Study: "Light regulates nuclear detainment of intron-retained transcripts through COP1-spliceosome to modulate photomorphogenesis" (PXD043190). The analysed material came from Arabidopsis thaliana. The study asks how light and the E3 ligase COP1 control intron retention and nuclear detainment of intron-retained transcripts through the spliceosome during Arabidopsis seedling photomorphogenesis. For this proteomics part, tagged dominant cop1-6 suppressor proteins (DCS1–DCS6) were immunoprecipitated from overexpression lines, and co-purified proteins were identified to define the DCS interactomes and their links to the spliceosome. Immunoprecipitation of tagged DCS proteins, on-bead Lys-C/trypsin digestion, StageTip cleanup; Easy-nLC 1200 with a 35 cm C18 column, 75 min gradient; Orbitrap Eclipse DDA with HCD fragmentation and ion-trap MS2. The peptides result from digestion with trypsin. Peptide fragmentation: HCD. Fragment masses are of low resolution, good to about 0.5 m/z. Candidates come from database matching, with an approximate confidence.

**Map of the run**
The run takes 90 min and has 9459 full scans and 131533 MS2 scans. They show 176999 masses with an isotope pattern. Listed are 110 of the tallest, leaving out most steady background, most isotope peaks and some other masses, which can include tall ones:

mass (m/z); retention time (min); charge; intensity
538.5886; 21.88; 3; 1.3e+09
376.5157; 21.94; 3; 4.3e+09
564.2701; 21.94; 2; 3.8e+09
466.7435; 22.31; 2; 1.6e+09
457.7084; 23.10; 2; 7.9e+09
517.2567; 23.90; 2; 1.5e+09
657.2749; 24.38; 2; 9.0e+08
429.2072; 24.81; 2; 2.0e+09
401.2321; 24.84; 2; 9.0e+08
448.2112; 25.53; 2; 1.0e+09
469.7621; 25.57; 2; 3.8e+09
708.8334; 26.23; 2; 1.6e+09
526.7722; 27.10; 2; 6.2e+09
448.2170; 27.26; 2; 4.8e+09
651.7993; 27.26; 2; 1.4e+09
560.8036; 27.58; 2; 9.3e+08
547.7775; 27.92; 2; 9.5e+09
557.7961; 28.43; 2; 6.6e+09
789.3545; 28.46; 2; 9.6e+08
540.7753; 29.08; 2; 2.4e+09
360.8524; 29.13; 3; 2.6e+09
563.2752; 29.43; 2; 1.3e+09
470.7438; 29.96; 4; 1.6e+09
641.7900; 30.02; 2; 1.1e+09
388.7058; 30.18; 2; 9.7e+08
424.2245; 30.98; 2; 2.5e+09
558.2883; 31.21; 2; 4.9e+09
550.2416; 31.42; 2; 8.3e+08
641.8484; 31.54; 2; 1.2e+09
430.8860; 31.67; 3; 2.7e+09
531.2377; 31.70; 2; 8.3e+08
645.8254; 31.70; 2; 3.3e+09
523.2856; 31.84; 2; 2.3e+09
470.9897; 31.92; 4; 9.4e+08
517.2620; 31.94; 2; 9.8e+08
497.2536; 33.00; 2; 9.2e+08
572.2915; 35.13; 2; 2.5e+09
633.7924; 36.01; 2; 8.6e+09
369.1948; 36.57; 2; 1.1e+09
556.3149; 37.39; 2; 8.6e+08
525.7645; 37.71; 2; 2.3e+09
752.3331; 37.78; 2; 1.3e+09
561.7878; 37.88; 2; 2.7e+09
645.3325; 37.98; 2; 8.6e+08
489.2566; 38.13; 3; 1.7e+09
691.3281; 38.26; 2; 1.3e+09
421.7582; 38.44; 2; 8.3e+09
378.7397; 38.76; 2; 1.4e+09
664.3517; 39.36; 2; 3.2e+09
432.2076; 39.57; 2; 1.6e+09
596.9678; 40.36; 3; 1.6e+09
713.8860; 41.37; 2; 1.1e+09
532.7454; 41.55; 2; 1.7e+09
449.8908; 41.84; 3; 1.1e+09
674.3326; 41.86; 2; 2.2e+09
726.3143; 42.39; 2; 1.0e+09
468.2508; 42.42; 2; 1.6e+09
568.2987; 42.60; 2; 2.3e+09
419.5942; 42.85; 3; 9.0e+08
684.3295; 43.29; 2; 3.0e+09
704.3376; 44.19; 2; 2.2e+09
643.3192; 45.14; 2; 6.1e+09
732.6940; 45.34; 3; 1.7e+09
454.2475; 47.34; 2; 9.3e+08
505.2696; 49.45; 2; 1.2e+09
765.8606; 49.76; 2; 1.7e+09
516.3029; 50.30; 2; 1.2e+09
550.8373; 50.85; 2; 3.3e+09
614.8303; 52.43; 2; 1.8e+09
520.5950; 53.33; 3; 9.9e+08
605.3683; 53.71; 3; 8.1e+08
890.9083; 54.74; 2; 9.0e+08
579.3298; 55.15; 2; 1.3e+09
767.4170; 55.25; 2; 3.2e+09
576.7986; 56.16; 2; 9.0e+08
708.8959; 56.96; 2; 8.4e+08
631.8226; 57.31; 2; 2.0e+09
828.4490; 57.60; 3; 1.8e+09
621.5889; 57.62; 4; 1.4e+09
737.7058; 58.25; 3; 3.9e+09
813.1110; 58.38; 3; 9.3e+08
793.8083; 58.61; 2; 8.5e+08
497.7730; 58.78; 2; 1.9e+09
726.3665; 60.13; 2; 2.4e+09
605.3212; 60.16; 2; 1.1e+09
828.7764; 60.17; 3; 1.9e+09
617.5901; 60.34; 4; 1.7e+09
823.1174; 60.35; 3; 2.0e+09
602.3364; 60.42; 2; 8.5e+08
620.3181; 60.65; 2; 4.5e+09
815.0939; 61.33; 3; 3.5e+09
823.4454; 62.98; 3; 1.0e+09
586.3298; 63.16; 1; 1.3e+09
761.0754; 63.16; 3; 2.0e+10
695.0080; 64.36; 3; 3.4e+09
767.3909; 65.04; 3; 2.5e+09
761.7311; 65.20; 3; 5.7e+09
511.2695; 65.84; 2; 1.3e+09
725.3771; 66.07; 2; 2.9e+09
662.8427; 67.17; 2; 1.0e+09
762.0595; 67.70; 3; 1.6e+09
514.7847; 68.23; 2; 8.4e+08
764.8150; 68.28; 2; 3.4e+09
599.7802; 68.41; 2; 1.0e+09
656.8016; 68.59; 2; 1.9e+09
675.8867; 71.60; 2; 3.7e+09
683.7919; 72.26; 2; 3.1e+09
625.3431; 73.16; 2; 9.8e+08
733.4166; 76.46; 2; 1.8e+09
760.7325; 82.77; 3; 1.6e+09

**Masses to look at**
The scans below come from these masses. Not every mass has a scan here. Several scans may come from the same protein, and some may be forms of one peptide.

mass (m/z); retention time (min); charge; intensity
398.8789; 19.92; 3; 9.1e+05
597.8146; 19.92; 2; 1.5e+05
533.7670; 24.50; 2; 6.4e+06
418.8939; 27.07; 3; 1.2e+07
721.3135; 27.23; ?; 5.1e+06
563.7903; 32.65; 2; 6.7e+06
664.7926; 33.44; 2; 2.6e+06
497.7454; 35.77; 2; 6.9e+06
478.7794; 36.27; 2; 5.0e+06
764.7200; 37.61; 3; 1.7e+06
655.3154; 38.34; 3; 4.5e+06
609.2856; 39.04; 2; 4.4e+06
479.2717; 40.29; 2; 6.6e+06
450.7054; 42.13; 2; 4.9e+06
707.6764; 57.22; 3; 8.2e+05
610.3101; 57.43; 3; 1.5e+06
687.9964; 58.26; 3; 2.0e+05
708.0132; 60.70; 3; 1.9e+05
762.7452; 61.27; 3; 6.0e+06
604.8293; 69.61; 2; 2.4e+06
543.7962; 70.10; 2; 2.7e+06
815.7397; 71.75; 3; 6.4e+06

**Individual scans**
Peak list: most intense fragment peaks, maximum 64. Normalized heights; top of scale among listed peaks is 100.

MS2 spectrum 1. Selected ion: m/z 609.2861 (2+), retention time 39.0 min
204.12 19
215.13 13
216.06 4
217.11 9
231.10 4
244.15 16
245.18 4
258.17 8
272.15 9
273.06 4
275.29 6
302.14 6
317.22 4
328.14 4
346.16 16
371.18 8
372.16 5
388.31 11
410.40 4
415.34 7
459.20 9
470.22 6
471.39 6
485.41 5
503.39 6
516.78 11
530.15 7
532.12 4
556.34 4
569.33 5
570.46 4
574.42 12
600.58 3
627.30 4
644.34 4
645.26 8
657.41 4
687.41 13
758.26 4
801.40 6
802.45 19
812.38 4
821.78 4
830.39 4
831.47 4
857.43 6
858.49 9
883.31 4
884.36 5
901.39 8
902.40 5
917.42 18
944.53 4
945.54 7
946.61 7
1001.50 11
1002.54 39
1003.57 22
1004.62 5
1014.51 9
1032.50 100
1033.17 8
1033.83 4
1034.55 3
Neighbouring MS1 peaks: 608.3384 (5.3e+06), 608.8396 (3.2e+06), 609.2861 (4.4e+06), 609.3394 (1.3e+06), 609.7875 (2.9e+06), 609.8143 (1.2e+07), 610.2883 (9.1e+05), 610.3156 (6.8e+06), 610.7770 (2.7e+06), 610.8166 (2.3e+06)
Identified fragments:
204.12	y2+ +AN
317.22	y3+ +I
388.31	y4+ +A
574.42	y6+ +GE
1001.50	y10+
217.11	b2+ +SE
346.16	b3+ +E
459.20	b4+ +L
644.34	b6+ +GQ
830.39	b8+ +GE
901.39	b9+ +A
1014.51	b10+ +I
371.18	y4-NH3+
556.34	y6-H2O+
328.14	b3-H2O+
627.30	b6-NH3+
812.38	b8-H2O+
883.31	b9-H2O+
884.36	b9-NH3+
902.40	b9+ isotope
Match: SEELGQGEAIAN
P(correct): 99%
Alternative assignments: none found
Protein: Acetyl-coenzyme A carboxylase carboxyl transferase subunit alpha, chloroplastic (CAC3, Q9LD43)

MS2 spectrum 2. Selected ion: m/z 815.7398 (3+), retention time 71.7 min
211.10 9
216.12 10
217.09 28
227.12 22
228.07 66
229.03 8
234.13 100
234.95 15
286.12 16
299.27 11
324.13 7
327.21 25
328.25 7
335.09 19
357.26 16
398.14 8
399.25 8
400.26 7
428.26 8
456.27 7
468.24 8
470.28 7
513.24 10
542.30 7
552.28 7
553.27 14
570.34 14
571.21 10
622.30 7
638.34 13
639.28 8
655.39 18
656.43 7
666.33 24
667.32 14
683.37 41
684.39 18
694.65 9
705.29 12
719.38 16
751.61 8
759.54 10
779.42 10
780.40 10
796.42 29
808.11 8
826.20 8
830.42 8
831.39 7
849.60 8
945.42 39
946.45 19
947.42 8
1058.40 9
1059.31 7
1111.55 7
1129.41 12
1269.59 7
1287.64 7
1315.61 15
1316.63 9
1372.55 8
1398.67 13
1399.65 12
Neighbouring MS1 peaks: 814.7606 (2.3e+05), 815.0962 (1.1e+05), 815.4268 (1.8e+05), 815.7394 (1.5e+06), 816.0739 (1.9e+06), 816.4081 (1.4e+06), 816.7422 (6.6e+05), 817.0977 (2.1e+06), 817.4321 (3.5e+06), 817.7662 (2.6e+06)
Identified fragments:
234.13	y2+ +SQ
335.09	y3+ +T
705.29	y6+ +PSW
228.07	b2+ +LN
327.21	b3+ +V
398.14	b4+ +A
513.24	b5+ +D
570.34	b6+ +G
683.37	b7+ +I
796.42	b8+ +I
216.12	y2-H2O+
217.09	y2-NH3+
211.10	b2-NH3+
552.28	b6-H2O+
553.27	b6-NH3+
666.33	b7-NH3+
779.42	b8-NH3+
299.27	a3+
542.30	a6+
655.39	a7+ or y13-NH3++
684.39	b7+ isotope
Match: LNVADGIIPEPLGGAHADPSWTSQ
P(correct): 90%
Alternative assignments: none found
Protein: Acetyl-coenzyme A carboxylase carboxyl transferase subunit alpha, chloroplastic (CAC3, Q9LD43)

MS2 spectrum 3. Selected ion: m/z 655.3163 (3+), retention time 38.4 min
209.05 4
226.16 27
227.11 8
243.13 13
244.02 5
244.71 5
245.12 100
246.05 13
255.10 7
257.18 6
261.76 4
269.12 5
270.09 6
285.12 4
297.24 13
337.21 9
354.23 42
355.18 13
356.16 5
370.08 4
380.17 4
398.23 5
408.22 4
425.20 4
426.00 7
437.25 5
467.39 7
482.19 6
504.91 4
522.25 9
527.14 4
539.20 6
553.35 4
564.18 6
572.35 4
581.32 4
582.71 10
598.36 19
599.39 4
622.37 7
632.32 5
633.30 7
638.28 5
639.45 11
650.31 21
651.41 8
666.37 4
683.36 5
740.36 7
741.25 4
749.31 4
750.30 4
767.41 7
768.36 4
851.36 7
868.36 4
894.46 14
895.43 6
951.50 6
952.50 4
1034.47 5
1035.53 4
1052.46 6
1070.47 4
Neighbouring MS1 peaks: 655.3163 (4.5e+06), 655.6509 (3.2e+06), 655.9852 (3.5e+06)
Identified fragments:
245.12	y2+ +PE
598.36	y5+ +PQQ
894.46	y9+
467.39	b5+
638.28	b8+ +GGG
767.41	b9+ +E
868.36	b10+ +T
1070.47	b12+ +TT
951.50	b11-H2O+
639.45	b15-H2O++
599.39	y5+ isotope
768.36	b9+ isotope
895.43	y9+ isotope
Match: LAQGPGGGETTTPAGAPQQPE
P(correct): 90%
Alternative assignments: none found
Protein: Large ribosomal subunit protein eL19z (RPL19B, Q9LUQ6)

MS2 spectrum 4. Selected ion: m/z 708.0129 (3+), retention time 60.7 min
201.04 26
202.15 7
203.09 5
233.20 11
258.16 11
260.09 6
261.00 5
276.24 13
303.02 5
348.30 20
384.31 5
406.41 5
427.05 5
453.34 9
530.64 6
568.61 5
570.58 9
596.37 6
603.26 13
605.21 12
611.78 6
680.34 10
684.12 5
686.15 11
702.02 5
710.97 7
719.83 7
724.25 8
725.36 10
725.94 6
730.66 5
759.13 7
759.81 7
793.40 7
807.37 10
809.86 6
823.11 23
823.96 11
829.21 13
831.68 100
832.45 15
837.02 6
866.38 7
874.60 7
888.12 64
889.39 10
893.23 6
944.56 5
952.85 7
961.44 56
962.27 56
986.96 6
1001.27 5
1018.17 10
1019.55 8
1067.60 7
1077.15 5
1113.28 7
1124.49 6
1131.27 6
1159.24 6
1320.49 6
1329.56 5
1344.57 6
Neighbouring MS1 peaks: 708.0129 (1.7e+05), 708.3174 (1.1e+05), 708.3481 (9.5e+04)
Identified fragments:
276.24	y2+ +EK
611.78	y10++
831.68	y13++ +WRP
888.12	y14++ +I
961.44	y15++ +F
1018.17	y16++ +L
201.04	b2+ +SL
348.30	b3+ +F
680.34	b11++
809.86	b13++ +EM
258.16	y2-H2O+
603.26	y10-H2O++ or y10-NH3++
Match: SLFIWRPQDNTEMVEEK
P(correct): 99%
Alternative assignments: none found
Protein: Protein DAMAGED DNA-BINDING 2 (DDB2, Q6NQ88)

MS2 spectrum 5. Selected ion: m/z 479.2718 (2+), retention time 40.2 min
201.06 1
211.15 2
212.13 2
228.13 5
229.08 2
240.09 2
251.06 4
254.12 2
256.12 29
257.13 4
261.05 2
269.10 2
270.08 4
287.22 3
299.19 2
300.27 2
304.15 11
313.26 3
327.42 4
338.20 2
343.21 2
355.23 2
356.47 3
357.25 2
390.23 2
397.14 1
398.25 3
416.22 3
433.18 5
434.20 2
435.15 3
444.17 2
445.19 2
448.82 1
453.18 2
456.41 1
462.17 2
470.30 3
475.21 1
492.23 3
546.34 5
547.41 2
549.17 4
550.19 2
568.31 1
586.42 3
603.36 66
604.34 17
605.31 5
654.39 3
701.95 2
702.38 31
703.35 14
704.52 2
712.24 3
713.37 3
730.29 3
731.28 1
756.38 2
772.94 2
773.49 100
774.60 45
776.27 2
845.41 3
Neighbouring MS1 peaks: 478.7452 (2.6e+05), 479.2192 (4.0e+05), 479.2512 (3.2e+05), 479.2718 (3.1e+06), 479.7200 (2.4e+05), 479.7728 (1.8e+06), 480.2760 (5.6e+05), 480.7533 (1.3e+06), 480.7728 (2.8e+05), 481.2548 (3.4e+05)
Identified fragments:
304.15	y2+ +ER
433.18	y3+ +E
546.34	y4+ +L
603.36	y5+ +G
702.38	y6+ +V
773.49	y7+ +A
256.12	b3+ +AIA
355.23	b4+ +V
654.39	b7+ +GLE
287.22	y2-NH3+
416.22	y3-NH3+
756.38	y7-NH3+
228.13	a3+
470.30	p-H2O++
434.20	y3+ isotope
547.41	y4+ isotope
604.34	y5+ isotope
703.35	y6+ isotope
774.60	y7+ isotope
Match: AIAVGLEER
P(correct): 99%
Alternative assignments: none found
Protein: Acetyl-coenzyme A carboxylase carboxyl transferase subunit alpha, chloroplastic (CAC3, Q9LD43)

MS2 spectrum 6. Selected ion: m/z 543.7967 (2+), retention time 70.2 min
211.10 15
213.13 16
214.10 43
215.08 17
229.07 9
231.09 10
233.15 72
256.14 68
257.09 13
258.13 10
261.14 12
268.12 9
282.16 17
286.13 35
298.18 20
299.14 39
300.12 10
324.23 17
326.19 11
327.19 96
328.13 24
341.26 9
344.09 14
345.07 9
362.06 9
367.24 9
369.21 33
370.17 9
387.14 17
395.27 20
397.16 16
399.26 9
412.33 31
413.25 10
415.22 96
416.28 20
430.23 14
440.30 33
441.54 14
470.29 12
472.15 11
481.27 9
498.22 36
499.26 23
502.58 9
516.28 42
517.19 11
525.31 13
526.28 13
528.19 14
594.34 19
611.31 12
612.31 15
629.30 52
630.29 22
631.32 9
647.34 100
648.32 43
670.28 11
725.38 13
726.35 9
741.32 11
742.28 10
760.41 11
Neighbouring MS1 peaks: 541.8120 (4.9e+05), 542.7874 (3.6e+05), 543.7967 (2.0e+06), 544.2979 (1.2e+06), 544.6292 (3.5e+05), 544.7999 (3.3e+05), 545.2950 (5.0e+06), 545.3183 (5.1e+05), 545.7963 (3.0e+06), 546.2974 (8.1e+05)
Identified fragments:
233.15	y2+ +TL
362.06	y3+ +E
647.34	y6+ +PGM
760.41	y7+ +L
256.14	b3+ +IAA
327.19	b4+ +A
440.30	b5+ +L
594.34	b7+ +PG
725.38	b8+ +M
648.32	y6+ isotope
Match: IAAALPGMETL
P(correct): 99%
Alternative assignments: none found
Protein: Ras-related protein RABH1b (RABH1B, O80501) (or a close relative)

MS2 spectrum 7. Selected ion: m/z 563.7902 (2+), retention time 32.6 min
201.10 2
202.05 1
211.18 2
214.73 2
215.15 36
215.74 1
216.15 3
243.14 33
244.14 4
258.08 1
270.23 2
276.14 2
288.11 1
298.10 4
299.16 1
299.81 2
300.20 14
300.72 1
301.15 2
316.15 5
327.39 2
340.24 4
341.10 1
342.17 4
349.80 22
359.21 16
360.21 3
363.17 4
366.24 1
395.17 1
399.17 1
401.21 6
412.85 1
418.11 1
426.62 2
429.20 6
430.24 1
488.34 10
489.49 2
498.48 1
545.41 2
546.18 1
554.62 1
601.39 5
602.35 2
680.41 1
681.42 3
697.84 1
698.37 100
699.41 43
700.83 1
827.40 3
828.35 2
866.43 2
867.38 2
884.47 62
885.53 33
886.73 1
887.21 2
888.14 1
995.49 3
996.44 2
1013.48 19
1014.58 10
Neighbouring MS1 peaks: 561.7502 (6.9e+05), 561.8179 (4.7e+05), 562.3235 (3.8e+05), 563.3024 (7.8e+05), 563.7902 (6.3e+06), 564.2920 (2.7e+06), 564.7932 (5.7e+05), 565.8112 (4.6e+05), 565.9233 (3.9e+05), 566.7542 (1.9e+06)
Identified fragments:
359.21	y3+ +PSR
488.34	y4+ +E
601.39	y5+ +I
698.37	y6+ +P
349.80	y6++
827.40	y7+ +E
884.47	y8+ +G
1013.48	y9+ +E
243.14	b2+ +IE
300.20	b3+ +G
429.20	b4+ +E
342.17	y3-NH3+
681.42	y6-NH3+
995.49	y9-H2O+
215.15	a2+
401.21	a4+
360.21	y3+ isotope
430.24	b4+ isotope
489.49	y4+ isotope
602.35	y5+ isotope
699.41	y6+ isotope
828.35	y7+ isotope
885.53	y8+ isotope
1014.58	y9+ isotope
Match: IEGEPIEPSR
P(correct): 99%
Alternative assignments: none found
Protein: Acetyl-coenzyme A carboxylase carboxyl transferase subunit alpha, chloroplastic (CAC3, Q9LD43)

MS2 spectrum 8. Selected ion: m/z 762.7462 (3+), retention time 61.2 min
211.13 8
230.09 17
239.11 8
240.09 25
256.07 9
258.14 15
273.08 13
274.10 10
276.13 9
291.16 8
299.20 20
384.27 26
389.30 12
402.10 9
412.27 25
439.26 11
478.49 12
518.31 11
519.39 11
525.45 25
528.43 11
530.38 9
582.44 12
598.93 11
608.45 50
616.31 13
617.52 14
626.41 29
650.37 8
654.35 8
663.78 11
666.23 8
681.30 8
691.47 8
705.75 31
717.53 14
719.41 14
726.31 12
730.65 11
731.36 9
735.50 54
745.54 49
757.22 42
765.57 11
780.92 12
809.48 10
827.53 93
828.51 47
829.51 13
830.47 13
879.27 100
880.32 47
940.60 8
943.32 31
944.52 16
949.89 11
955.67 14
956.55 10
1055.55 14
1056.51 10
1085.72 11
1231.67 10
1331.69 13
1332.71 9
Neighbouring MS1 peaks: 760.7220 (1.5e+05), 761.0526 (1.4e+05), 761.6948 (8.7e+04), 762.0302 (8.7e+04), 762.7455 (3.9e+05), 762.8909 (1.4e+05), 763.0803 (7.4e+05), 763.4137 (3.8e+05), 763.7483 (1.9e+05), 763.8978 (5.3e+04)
Identified fragments:
276.13	y2+ +EK
389.30	y3+ +L
518.31	y4+ +E
617.52	y5+ +V
955.67	y8+ +KPL
478.49	y8++
1231.67	y10+ +FE
616.31	y10++
780.92	y13++ +TLD
830.47	y14++ +V
879.27	y15++ +P
943.32	y16++ +K
705.75	y18+++ +TQ
402.10	b4+
530.38	b5+ +K
726.31	b7+ +PV
940.60	b9+ +TL
1055.55	b10+ +D
528.43	b10++
1331.69	b12+ +FE
949.89	b17++
256.07	b3-H2O+
384.27	b4-H2O+
519.39	b10-H2O++
730.65	y12++ or b13++
809.48	b8-H2O+ or y7-H2O+
827.53	y7+ or b8+
956.55	y8+ isotope
1056.51	b10+ isotope
1332.71	b12+ isotope
Match: GDTQKPVTLDFEKPLVELEK
P(correct): 99%
Alternative assignments: none found
Protein: Acetyl-coenzyme A carboxylase carboxyl transferase subunit alpha, chloroplastic (CAC3, Q9LD43)

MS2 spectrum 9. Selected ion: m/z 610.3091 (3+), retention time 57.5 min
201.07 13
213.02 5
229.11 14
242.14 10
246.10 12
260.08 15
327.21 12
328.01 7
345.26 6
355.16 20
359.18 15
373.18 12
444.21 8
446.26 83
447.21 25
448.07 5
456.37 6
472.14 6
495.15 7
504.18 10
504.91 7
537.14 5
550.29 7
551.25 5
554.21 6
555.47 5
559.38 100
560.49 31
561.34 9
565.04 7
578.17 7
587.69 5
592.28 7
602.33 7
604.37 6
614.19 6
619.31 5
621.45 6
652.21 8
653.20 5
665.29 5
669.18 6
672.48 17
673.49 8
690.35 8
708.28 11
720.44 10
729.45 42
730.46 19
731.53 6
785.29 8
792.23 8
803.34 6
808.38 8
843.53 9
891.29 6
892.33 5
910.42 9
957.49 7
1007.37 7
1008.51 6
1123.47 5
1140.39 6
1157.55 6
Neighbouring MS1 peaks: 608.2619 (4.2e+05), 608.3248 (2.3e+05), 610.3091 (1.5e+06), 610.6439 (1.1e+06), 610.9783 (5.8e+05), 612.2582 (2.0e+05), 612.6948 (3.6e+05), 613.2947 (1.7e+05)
Identified fragments:
246.10	y2+ +AR
359.18	y3+ +I
446.26	y4+ +S
559.38	y5+ +I
672.48	y6+ +L
729.45	y7+ +G
843.53	y8+ +N
957.49	y9+ +N
565.04	y11++ +GN
785.29	y15++
260.08	b3+ +GDS
373.18	b4+ +L
472.14	b5+ +V
1157.55	b12+
792.23	b16++
229.11	y2-NH3+
242.14	b3-H2O+
355.16	b4-H2O+
444.21	a5+
447.21	y4+ isotope
560.49	y5+ isotope
673.49	y6+ isotope
730.46	y7+ isotope
Match: GDSLVDNGNNNGLISIAR
P(correct): 99%
Alternative assignments: none found
Protein: GDSL esterase/lipase At1g29670 (At1g29670, Q9C7N4)

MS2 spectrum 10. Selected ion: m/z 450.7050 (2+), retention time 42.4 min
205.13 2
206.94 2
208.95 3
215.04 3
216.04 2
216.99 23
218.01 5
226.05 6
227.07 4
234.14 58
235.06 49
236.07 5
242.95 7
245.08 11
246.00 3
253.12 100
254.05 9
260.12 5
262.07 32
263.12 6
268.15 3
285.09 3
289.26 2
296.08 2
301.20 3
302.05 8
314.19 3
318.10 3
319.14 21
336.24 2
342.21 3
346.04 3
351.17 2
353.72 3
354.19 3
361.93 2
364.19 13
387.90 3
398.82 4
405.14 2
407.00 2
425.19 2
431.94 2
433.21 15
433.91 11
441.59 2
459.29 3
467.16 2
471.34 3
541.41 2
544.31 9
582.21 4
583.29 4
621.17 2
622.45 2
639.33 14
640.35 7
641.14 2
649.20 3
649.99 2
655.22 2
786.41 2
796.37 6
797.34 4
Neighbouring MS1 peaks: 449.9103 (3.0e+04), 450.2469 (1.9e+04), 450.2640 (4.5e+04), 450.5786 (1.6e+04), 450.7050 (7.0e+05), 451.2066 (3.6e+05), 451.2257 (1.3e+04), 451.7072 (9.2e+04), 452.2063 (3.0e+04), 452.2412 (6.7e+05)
Identified fragments:
253.12	y2+ +PH
354.19	y3+ +T
582.21	y5+ +MP
639.33	y6+ +G
262.07	b2+ +NF
319.14	b3+ +G
336.24	y3-H2O+
245.08	b2-NH3+
301.20	b3-H2O+
302.05	b3-NH3+
234.14	a2+
433.21	b4-NH3+ or y4-H2O+
640.35	y6+ isotope
Match: NFGMPTPH
P(correct): 99%
Alternative assignments: none found
Protein: Acetyl-coenzyme A carboxylase carboxyl transferase subunit alpha, chloroplastic (CAC3, Q9LD43)

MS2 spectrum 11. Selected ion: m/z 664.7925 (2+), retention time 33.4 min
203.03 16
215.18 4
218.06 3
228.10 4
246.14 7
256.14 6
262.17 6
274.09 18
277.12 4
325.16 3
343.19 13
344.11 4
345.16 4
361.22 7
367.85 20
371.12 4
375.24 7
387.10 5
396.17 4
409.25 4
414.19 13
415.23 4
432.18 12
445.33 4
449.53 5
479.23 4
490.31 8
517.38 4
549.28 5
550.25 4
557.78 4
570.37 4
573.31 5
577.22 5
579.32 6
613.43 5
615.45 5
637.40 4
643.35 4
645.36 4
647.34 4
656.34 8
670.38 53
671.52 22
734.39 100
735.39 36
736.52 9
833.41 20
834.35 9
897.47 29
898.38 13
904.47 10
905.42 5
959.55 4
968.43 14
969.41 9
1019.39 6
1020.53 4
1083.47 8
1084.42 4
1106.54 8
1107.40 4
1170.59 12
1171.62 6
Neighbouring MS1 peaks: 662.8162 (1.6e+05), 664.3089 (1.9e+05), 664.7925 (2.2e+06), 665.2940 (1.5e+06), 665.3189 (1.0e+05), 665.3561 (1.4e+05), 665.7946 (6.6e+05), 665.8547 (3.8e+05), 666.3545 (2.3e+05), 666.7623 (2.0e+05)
Identified fragments:
262.17	y2+ +SR
375.24	y3+ +I
490.31	y4+ +D
637.40	y5+ +M[Oxidation]
734.39	y6+ +P
367.85	y6++
897.47	y7+ +Y
968.43	y8+ +A
1083.47	y9+ +D
1170.59	y10+ +S
246.14	b3+ +SAS
361.22	b4+ +D
432.18	b5+ +A
228.10	b3-H2O+
343.19	b4-H2O+
414.19	b5-H2O+
577.22	b6-H2O+
218.06	a3+
735.39	y6+ isotope
898.38	y7+ isotope
969.41	y8+ isotope
1084.42	y9+ isotope
1171.62	y10+ isotope
Match: SASDAYPM[Oxidation]DISR
P(correct): 99%
Alternative assignments: none found
Protein: GDSL esterase/lipase At1g29670 (At1g29670, Q9C7N4)

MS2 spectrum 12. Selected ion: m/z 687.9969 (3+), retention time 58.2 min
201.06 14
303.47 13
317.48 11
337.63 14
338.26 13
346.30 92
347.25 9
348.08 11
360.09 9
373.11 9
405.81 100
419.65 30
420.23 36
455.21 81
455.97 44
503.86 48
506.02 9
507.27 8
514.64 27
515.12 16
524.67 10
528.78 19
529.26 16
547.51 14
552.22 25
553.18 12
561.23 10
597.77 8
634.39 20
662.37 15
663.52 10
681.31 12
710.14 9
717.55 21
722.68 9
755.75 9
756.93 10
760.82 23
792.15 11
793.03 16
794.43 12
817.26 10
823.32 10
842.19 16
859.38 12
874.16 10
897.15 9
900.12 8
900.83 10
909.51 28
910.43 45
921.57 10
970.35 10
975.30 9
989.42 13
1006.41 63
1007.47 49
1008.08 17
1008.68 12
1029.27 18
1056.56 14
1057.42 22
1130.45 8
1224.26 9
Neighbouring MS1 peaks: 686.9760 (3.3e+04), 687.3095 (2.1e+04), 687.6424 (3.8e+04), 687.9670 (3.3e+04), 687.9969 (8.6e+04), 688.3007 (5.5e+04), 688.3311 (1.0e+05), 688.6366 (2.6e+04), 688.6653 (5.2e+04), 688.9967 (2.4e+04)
Identified fragments:
552.22	y6+
681.31	y7+ +E
794.43	y8+ +L
1006.41	y10+ +PD
503.86	y10++
634.39	b6+
346.30	b7++ +G
1056.56	b10+ +FAF
528.78	b10++
455.21	b9++ or y9++
909.51	y9+ or b9+
553.18	y6+ isotope
1007.47	y10+ isotope
Match: GRPEGHGFAFPDLEFGSGGK
P(correct): 90%
Alternative assignments: none found
Protein: Kinesin-like protein KIN-7E (KIN7E, F4IGL2)

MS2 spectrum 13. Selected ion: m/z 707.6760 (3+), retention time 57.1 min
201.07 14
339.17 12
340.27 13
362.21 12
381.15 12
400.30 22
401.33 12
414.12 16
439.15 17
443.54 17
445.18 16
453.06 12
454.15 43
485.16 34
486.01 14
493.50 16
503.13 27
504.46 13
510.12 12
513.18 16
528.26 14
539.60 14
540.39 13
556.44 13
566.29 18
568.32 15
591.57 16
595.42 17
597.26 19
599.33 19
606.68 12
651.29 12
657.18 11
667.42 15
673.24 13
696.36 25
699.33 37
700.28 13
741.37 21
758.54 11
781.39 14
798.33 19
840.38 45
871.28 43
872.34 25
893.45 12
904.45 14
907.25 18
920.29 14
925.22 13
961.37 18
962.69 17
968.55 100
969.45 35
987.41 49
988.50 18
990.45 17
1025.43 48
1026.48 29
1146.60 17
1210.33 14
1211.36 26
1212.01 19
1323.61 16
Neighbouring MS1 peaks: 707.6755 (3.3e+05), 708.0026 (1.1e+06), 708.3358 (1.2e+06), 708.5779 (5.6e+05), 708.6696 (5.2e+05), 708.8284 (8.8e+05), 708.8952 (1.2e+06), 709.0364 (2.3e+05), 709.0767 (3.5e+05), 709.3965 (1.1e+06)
Identified fragments:
381.15	y3+ +SM[Oxidation]K
510.12	y4+ +E
673.24	y5+ +Y
871.28	y7+ +PT
1025.43	y9+ +GP
1323.61	y12+ +LGQ
961.37	y18++
400.30	b4+
513.18	b5+ +I
699.33	b7+ +DA
798.33	b8+ +V
781.39	b8-NH3+
893.45	b9-H2O+
568.32	b12-H2O++ or y10-H2O++
968.55	y8+ or b10+
700.28	b7+ isotope
872.34	y7+ isotope
1026.48	y9+ isotope
Match: AQAEIDAVLGQGPPTYESM[Oxidation]K
P(correct): 99%
Alternative assignments: none found
Protein: Cytochrome P450 97B3, chloroplastic (CYP97B3, O23365)

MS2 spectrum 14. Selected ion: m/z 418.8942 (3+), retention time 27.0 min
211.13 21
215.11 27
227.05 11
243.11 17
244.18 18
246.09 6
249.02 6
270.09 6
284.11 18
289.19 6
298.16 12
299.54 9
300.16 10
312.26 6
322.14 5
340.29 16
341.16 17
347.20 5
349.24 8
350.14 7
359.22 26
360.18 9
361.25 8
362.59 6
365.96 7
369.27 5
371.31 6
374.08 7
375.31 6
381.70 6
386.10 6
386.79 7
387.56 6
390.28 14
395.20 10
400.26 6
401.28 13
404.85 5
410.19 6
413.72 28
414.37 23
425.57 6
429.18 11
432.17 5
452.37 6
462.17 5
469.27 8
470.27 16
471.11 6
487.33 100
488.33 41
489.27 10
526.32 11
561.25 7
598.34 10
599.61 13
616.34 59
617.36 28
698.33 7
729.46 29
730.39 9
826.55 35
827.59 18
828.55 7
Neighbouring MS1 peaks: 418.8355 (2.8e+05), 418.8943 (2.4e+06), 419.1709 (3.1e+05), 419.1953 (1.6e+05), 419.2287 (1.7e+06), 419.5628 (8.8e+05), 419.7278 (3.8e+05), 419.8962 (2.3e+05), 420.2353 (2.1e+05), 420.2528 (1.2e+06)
Compared with scan 7, the neutral mass is about 128.09 Da heavier. Recurring here: scan 7's b2+, b3+ and b4+. Moved by the same mass, divided by the ion's charge: that scan's y3+ to 487.33 (y4+ here), y4+ to 616.34 (y5+ here), y5+ to 729.46 (y6+ here), y6+ to 826.55 (y7+ here), y6++ to 413.72 (y7++ here).
Identified fragments:
390.28	y3+ +SRK
487.33	y4+ +P
616.34	y5+ +E
729.46	y6+ +I
826.55	y7+ +P
413.72	y7++
243.11	b2+ +IE
300.16	b3+ +G
429.18	b4+ +E
526.32	b5+ +P
470.27	y4-NH3+
598.34	y5-H2O+
401.28	a4+
215.11	a2+ or b4++
244.18	y4++ or y6+++
471.11	y4-NH3+ isotope
488.33	y4+ isotope
617.36	y5+ isotope
730.39	y6+ isotope
827.59	y7+ isotope
Match: IEGEPIEPSRK
P(correct): 99%
Alternative assignments: none found
Protein: Acetyl-coenzyme A carboxylase carboxyl transferase subunit alpha, chloroplastic (CAC3, Q9LD43)

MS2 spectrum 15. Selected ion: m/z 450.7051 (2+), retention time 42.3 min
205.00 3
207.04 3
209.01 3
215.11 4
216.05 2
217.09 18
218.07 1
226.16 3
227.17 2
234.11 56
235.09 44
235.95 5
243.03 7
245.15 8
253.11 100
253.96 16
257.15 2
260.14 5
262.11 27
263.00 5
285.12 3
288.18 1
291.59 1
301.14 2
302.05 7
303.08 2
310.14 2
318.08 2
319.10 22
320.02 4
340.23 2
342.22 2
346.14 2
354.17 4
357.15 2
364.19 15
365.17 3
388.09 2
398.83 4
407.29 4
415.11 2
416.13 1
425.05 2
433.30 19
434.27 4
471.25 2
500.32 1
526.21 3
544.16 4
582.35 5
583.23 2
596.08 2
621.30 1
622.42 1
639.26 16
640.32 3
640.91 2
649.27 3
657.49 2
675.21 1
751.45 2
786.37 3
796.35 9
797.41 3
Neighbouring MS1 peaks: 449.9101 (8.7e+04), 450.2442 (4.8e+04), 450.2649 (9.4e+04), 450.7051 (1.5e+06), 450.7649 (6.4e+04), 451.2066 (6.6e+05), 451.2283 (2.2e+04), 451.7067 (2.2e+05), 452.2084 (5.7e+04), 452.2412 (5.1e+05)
The same precursor as scan 10 and at about the same time. Shared peaks include that scan's b2+, b3+, y2+, y3+, y5+ and y6+.
Identified fragments:
253.11	y2+ +PH
354.17	y3+ +T
226.16	y4++ +P
582.35	y5+ +M
639.26	y6+ +G
786.37	y7+ +F
262.11	b2+ +NF
319.10	b3+ +G
433.30	y4-H2O+
217.09	y4-H2O++
245.15	b2-NH3+
302.05	b3-NH3+
234.11	a2+
434.27	y4-H2O+ isotope
583.23	y5+ isotope
640.32	y6+ isotope
Match: NFGMPTPH
P(correct): 99%
Alternative assignments: none found
Protein: Acetyl-coenzyme A carboxylase carboxyl transferase subunit alpha, chloroplastic (CAC3, Q9LD43)

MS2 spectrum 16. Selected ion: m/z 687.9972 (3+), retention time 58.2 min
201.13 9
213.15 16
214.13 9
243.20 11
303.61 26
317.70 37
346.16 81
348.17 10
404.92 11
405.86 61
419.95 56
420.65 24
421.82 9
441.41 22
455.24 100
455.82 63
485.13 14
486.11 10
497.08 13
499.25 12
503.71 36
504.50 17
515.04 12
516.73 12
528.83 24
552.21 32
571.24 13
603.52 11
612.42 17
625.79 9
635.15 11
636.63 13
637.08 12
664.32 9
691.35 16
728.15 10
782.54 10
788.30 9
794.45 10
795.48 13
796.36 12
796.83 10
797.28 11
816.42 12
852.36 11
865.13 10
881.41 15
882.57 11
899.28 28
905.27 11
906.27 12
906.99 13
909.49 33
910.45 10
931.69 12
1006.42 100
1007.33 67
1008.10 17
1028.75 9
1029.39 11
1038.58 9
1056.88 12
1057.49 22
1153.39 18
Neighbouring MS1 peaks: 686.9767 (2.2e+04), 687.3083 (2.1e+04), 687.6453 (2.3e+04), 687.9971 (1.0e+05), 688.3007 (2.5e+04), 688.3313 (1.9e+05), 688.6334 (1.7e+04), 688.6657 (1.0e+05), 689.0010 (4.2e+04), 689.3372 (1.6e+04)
Same precursor as scan 12 and at about the same time. Recurring here: that scan's b7++, b10++, y6+, y8+, y10+ and y10++.
Identified fragments:
348.17	y4+
552.21	y6+ +FG
794.45	y8+ +LE
1006.42	y10+ +PD
503.71	y10++
497.08	b5+
317.70	b6++ +H
346.16	b7++ +G
419.95	b8++ +F
528.83	b10++ +AF
635.15	b12++ +PD
664.32	y7-NH3+
455.24	b9++ or y9++
691.35	b7+ or b13++
909.49	y9+ or b9+
1153.39	y11+ or b11+
1007.33	y10+ isotope
Match: GRPEGHGFAFPDLEFGSGGK
P(correct): 99%
Alternative assignments: none found
Protein: Kinesin-like protein KIN-7E (KIN7E, F4IGL2)

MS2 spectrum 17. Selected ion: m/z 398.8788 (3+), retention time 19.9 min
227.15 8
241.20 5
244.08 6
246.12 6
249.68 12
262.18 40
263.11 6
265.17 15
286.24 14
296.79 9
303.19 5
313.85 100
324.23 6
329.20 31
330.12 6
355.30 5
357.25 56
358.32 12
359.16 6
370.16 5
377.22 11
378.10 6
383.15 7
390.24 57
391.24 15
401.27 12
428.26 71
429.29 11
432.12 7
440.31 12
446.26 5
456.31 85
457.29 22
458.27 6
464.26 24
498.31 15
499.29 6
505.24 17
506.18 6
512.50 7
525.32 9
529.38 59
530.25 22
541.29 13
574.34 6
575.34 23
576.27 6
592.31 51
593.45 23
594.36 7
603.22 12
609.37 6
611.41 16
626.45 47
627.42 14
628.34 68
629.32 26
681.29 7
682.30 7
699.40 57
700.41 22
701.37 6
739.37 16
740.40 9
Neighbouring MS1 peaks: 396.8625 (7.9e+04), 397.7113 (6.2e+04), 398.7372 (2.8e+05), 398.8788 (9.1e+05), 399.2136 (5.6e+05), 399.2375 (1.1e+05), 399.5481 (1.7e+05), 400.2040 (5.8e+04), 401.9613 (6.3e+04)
Identified fragments:
303.19	y2+ +RK
390.24	y3+ +S
505.24	y4+ +D
592.31	y5+ +S
296.79	y5++
739.37	y6+ +F
370.16	y6++
357.25	b3+ +REA
456.31	b4+ +V
574.34	y5-H2O+
329.20	a3+
286.24	b2+ or y2-NH3+
358.32	b3+ isotope
391.24	y3+ isotope
457.29	b4+ isotope
506.18	y4+ isotope
593.45	y5+ isotope
740.40	y6+ isotope
Match: REAVFSDSRK
P(correct): 99%
Alternative assignments: none found
Protein: Acetyl-coenzyme A carboxylase carboxyl transferase subunit alpha, chloroplastic (CAC3, Q9LD43)

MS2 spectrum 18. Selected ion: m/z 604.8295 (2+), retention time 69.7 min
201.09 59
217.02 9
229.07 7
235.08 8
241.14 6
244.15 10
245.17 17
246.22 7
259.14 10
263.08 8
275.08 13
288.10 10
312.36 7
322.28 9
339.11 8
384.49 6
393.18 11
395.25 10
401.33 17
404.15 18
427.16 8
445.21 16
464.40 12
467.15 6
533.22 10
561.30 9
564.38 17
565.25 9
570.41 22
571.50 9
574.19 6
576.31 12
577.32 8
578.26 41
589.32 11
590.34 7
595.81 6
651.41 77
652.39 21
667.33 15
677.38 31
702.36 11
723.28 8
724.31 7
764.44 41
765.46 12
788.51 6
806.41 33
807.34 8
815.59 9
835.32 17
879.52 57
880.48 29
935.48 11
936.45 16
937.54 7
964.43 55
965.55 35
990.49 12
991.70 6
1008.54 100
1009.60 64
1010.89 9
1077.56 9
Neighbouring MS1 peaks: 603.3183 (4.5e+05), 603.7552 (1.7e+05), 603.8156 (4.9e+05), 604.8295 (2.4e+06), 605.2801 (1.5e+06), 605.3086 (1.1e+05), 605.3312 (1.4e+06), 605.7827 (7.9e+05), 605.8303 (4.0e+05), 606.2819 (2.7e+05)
Identified fragments:
288.10	y2+ +LR
401.33	y3+ +L
564.38	y4+ +Y
651.41	y5+ +S
764.44	y6+ +I
879.52	y7+ +D
1008.54	y8+ +E
561.30	y9++ +L
201.09	b2+ +SL
445.21	b4+ +ED
427.16	b4-H2O+
595.81	p-H2O++
652.39	y5+ isotope
765.46	y6+ isotope
880.48	y7+ isotope
1009.60	y8+ isotope
Match: SLEDISYLLR
P(correct): 99%
Alternative assignments: none found
Protein: Peptidyl-prolyl cis-trans isomerase CYP37, chloroplastic (CYP37, P82869)

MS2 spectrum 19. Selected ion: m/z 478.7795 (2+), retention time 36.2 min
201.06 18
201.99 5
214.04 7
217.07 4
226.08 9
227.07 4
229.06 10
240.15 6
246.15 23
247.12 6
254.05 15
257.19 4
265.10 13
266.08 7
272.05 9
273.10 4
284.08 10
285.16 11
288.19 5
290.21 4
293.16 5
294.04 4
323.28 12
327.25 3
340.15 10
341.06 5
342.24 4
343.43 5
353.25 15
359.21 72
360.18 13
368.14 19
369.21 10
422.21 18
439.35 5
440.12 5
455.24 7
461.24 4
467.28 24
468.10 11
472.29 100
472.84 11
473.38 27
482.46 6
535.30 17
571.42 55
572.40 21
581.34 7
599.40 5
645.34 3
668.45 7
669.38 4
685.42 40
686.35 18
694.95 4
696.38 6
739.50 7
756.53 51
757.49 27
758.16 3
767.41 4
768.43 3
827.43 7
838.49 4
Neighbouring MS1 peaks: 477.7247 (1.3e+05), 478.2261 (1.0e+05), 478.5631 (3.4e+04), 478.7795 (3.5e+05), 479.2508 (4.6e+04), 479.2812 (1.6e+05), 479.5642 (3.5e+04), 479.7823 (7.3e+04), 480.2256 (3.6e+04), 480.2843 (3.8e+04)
Identified fragments:
246.15	y2+ +AR
359.21	y3+ +I
472.29	y4+ +I
571.42	y5+ +V
685.42	y6+ +N
756.53	y7+ +A
827.43	y8+ +A
201.06	b2+ +EA
272.05	b3+ +A
229.06	y2-NH3+
455.24	y4-NH3+
668.45	y6-NH3+
739.50	y7-NH3+
254.05	b3-H2O+
368.14	b4-H2O+
467.28	b5-H2O+
581.34	b6-NH3+
360.18	y3+ isotope
572.40	y5+ isotope
669.38	y6-NH3+ isotope
686.35	y6+ isotope
757.49	y7+ isotope
Match: EAANVIIAR
P(correct): 99%
Alternative assignments: none found
Protein: GDSL esterase/lipase At1g29670 (At1g29670, Q9C7N4)

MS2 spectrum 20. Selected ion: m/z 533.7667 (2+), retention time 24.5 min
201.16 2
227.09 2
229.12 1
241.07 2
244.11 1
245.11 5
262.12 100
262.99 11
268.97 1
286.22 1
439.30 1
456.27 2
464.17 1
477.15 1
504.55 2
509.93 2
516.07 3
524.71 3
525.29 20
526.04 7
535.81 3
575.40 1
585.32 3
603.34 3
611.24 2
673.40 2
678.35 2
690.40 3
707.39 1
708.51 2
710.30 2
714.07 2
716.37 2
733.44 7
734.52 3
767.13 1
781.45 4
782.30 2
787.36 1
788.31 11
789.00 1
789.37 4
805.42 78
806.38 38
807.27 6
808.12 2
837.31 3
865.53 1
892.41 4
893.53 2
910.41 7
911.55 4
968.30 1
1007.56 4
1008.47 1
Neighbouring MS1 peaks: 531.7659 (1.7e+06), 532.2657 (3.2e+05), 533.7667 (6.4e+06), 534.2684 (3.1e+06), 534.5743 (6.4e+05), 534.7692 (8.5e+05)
Identified fragments:
262.12	y2+ +SR
781.45	y7+
910.41	y8+ +E
456.27	b4+
603.34	b5+ +F
690.40	b6+ +S
805.42	b7+ +D
245.11	y2-NH3+
585.32	b5-H2O+
788.31	b7-NH3+
524.71	p-H2O++
782.30	y7+ isotope
806.38	b7+ isotope
911.55	y8+ isotope
Match: REAVFSDSR
P(correct): 99%
Alternative assignments: none found
Protein: Acetyl-coenzyme A carboxylase carboxyl transferase subunit alpha, chloroplastic (CAC3, Q9LD43)

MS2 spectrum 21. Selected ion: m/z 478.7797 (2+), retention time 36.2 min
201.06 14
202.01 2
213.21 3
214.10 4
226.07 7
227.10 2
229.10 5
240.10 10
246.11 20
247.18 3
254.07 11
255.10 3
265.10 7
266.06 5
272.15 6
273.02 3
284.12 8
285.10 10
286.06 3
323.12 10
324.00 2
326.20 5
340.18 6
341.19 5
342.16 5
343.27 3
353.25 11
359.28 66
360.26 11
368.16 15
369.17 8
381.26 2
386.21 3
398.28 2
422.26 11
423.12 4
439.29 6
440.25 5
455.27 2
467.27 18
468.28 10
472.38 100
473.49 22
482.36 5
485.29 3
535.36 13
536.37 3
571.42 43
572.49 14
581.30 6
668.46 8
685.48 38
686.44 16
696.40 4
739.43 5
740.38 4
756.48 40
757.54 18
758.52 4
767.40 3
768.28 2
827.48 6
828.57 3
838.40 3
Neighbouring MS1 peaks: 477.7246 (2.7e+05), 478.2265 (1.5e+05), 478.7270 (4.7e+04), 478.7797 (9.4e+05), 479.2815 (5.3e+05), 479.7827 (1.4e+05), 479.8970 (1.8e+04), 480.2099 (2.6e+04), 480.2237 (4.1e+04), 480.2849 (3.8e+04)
Same precursor as scan 19 and at about the same time. Shared peaks include scan 19's b3+, y2+, y3+, y4+, y5+, y6+, y7+ and y8+.
Identified fragments:
246.11	y2+ +AR
359.28	y3+ +I
472.38	y4+ +I
571.42	y5+ +V
685.48	y6+ +N
756.48	y7+ +A
827.48	y8+ +A
201.06	b2+ +EA
272.15	b3+ +A
386.21	b4+ +N
485.29	b5+ +V
668.46	y6-NH3+
739.43	y7-NH3+
254.07	b3-H2O+
368.16	b4-H2O+
467.27	b5-H2O+
581.30	b6-NH3+
360.26	y3+ isotope
473.49	y4+ isotope
572.49	y5+ isotope
686.44	y6+ isotope
757.54	y7+ isotope
828.57	y8+ isotope
Match: EAANVIIAR
P(correct): 99%
Alternative assignments: none found
Protein: GDSL esterase/lipase At1g29670 (At1g29670, Q9C7N4)

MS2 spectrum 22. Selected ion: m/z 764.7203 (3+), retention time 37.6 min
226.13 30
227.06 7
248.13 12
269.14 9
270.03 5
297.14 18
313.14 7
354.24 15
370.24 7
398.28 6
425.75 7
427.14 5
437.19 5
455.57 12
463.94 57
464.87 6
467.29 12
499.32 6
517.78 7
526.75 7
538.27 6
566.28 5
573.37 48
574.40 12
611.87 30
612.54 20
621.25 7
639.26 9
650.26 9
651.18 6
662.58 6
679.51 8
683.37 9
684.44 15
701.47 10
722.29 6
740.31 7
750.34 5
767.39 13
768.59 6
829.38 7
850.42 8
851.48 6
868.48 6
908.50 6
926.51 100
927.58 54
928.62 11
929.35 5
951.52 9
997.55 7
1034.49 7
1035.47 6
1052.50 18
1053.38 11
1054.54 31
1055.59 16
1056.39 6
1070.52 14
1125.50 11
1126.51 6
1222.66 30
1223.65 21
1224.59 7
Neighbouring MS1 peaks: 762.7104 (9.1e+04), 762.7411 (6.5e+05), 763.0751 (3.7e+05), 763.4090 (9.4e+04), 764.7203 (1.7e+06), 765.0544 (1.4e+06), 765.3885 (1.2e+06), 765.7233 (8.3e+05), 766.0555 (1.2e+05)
Relative to scan 3, the neutral mass is about 328.21 Da heavier. Recurring here: that scan's b5+, b9+, b10+ and b12+. Moved by the same mass: that scan's y2+ to 573.37 (y5+ here), y5+ to 926.51 (y8+ here), y9+ to 1222.66 (y12+ here).
Identified fragments:
248.13	y2+ +TK
573.37	y5+ +PEV
701.47	y6+ +Q
829.38	y7+ +Q
926.51	y8+ +P
463.94	y8++
997.55	y9+ +A
499.32	y9++
1054.54	y10+ +G
1125.50	y11+ +A
1222.66	y12+ +P
611.87	y12++
662.58	y13++ +T
313.14	b3+ +LAQ
370.24	b4+ +G
467.29	b5+ +P
767.39	b9+
868.48	b10+ +T
1070.52	b12+ +TT
683.37	y6-H2O+
908.50	y8-H2O+
621.25	b8-NH3+
750.34	b9-NH3+
850.42	b10-H2O+
951.52	b11-H2O+
1052.50	b12-H2O+
526.75	b12-H2O++
639.26	b15-H2O++
574.40	y5+ isotope
768.59	b9+ isotope
927.58	y8+ isotope
1053.38	b12-H2O+ isotope
1055.59	y10+ isotope
1126.51	y11+ isotope
1223.65	y12+ isotope
Match: LAQGPGGGETTTPAGAPQQPEVTK
P(correct): 99%
Alternative assignments: none found
Protein: Large ribosomal subunit protein eL19z (RPL19B, Q9LUQ6)

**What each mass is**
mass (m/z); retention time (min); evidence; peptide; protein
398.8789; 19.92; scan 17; REAVFSDSRK; CAC3
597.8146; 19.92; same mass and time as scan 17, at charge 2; REAVFSDSRK; CAC3
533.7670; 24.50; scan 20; REAVFSDSR; CAC3
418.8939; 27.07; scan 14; IEGEPIEPSRK; CAC3
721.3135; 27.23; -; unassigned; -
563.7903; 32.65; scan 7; IEGEPIEPSR; CAC3
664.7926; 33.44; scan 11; SASDAYPM[Oxidation]DISR; At1g29670
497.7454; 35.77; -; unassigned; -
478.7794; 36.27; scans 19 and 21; EAANVIIAR; At1g29670
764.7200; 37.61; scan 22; LAQGPGGGETTTPAGAPQQPEVTK; RPL19B
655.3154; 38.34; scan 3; LAQGPGGGETTTPAGAPQQPE; RPL19B
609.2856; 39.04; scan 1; SEELGQGEAIAN; CAC3
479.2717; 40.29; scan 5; AIAVGLEER; CAC3
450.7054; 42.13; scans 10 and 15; NFGMPTPH; CAC3
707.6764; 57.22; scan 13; AQAEIDAVLGQGPPTYESM[Oxidation]K; CYP97B3
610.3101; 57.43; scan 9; GDSLVDNGNNNGLISIAR; At1g29670
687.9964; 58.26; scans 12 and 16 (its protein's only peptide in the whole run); GRPEGHGFAFPDLEFGSGGK; KIN7E (rests on one peptide)
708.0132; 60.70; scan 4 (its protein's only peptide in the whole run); SLFIWRPQDNTEMVEEK; DDB2 (rests on one peptide)
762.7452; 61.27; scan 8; GDTQKPVTLDFEKPLVELEK; CAC3
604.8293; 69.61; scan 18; SLEDISYLLR; CYP37
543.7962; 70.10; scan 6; IAAALPGMETL; RABH1B (or a close relative)
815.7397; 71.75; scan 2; LNVADGIIPEPLGGAHADPSWTSQ; CAC3

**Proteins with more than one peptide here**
- Scans 1, 2, 5, 7, 8, 10, 14, 15, 17 and 20: 9 peptides of Acetyl-coenzyme A carboxylase carboxyl transferase subunit alpha, chloroplastic (CAC3, Q9LD43). These scans cover residues 90-109, 220-227, 261-272, 350-373, 409-419, 425-434 and 482-490 of its 769 residues.
- Scans 3 and 22: 2 peptides of Large ribosomal subunit protein eL19z (RPL19B, Q9LUQ6). These scans cover residues 181-204 of its 209 residues.
- Scans 9, 11, 19 and 21: 3 peptides of GDSL esterase/lipase At1g29670 (At1g29670, Q9C7N4). These scans cover residues 37-54, 333-341 and 348-359 of its 363 residues.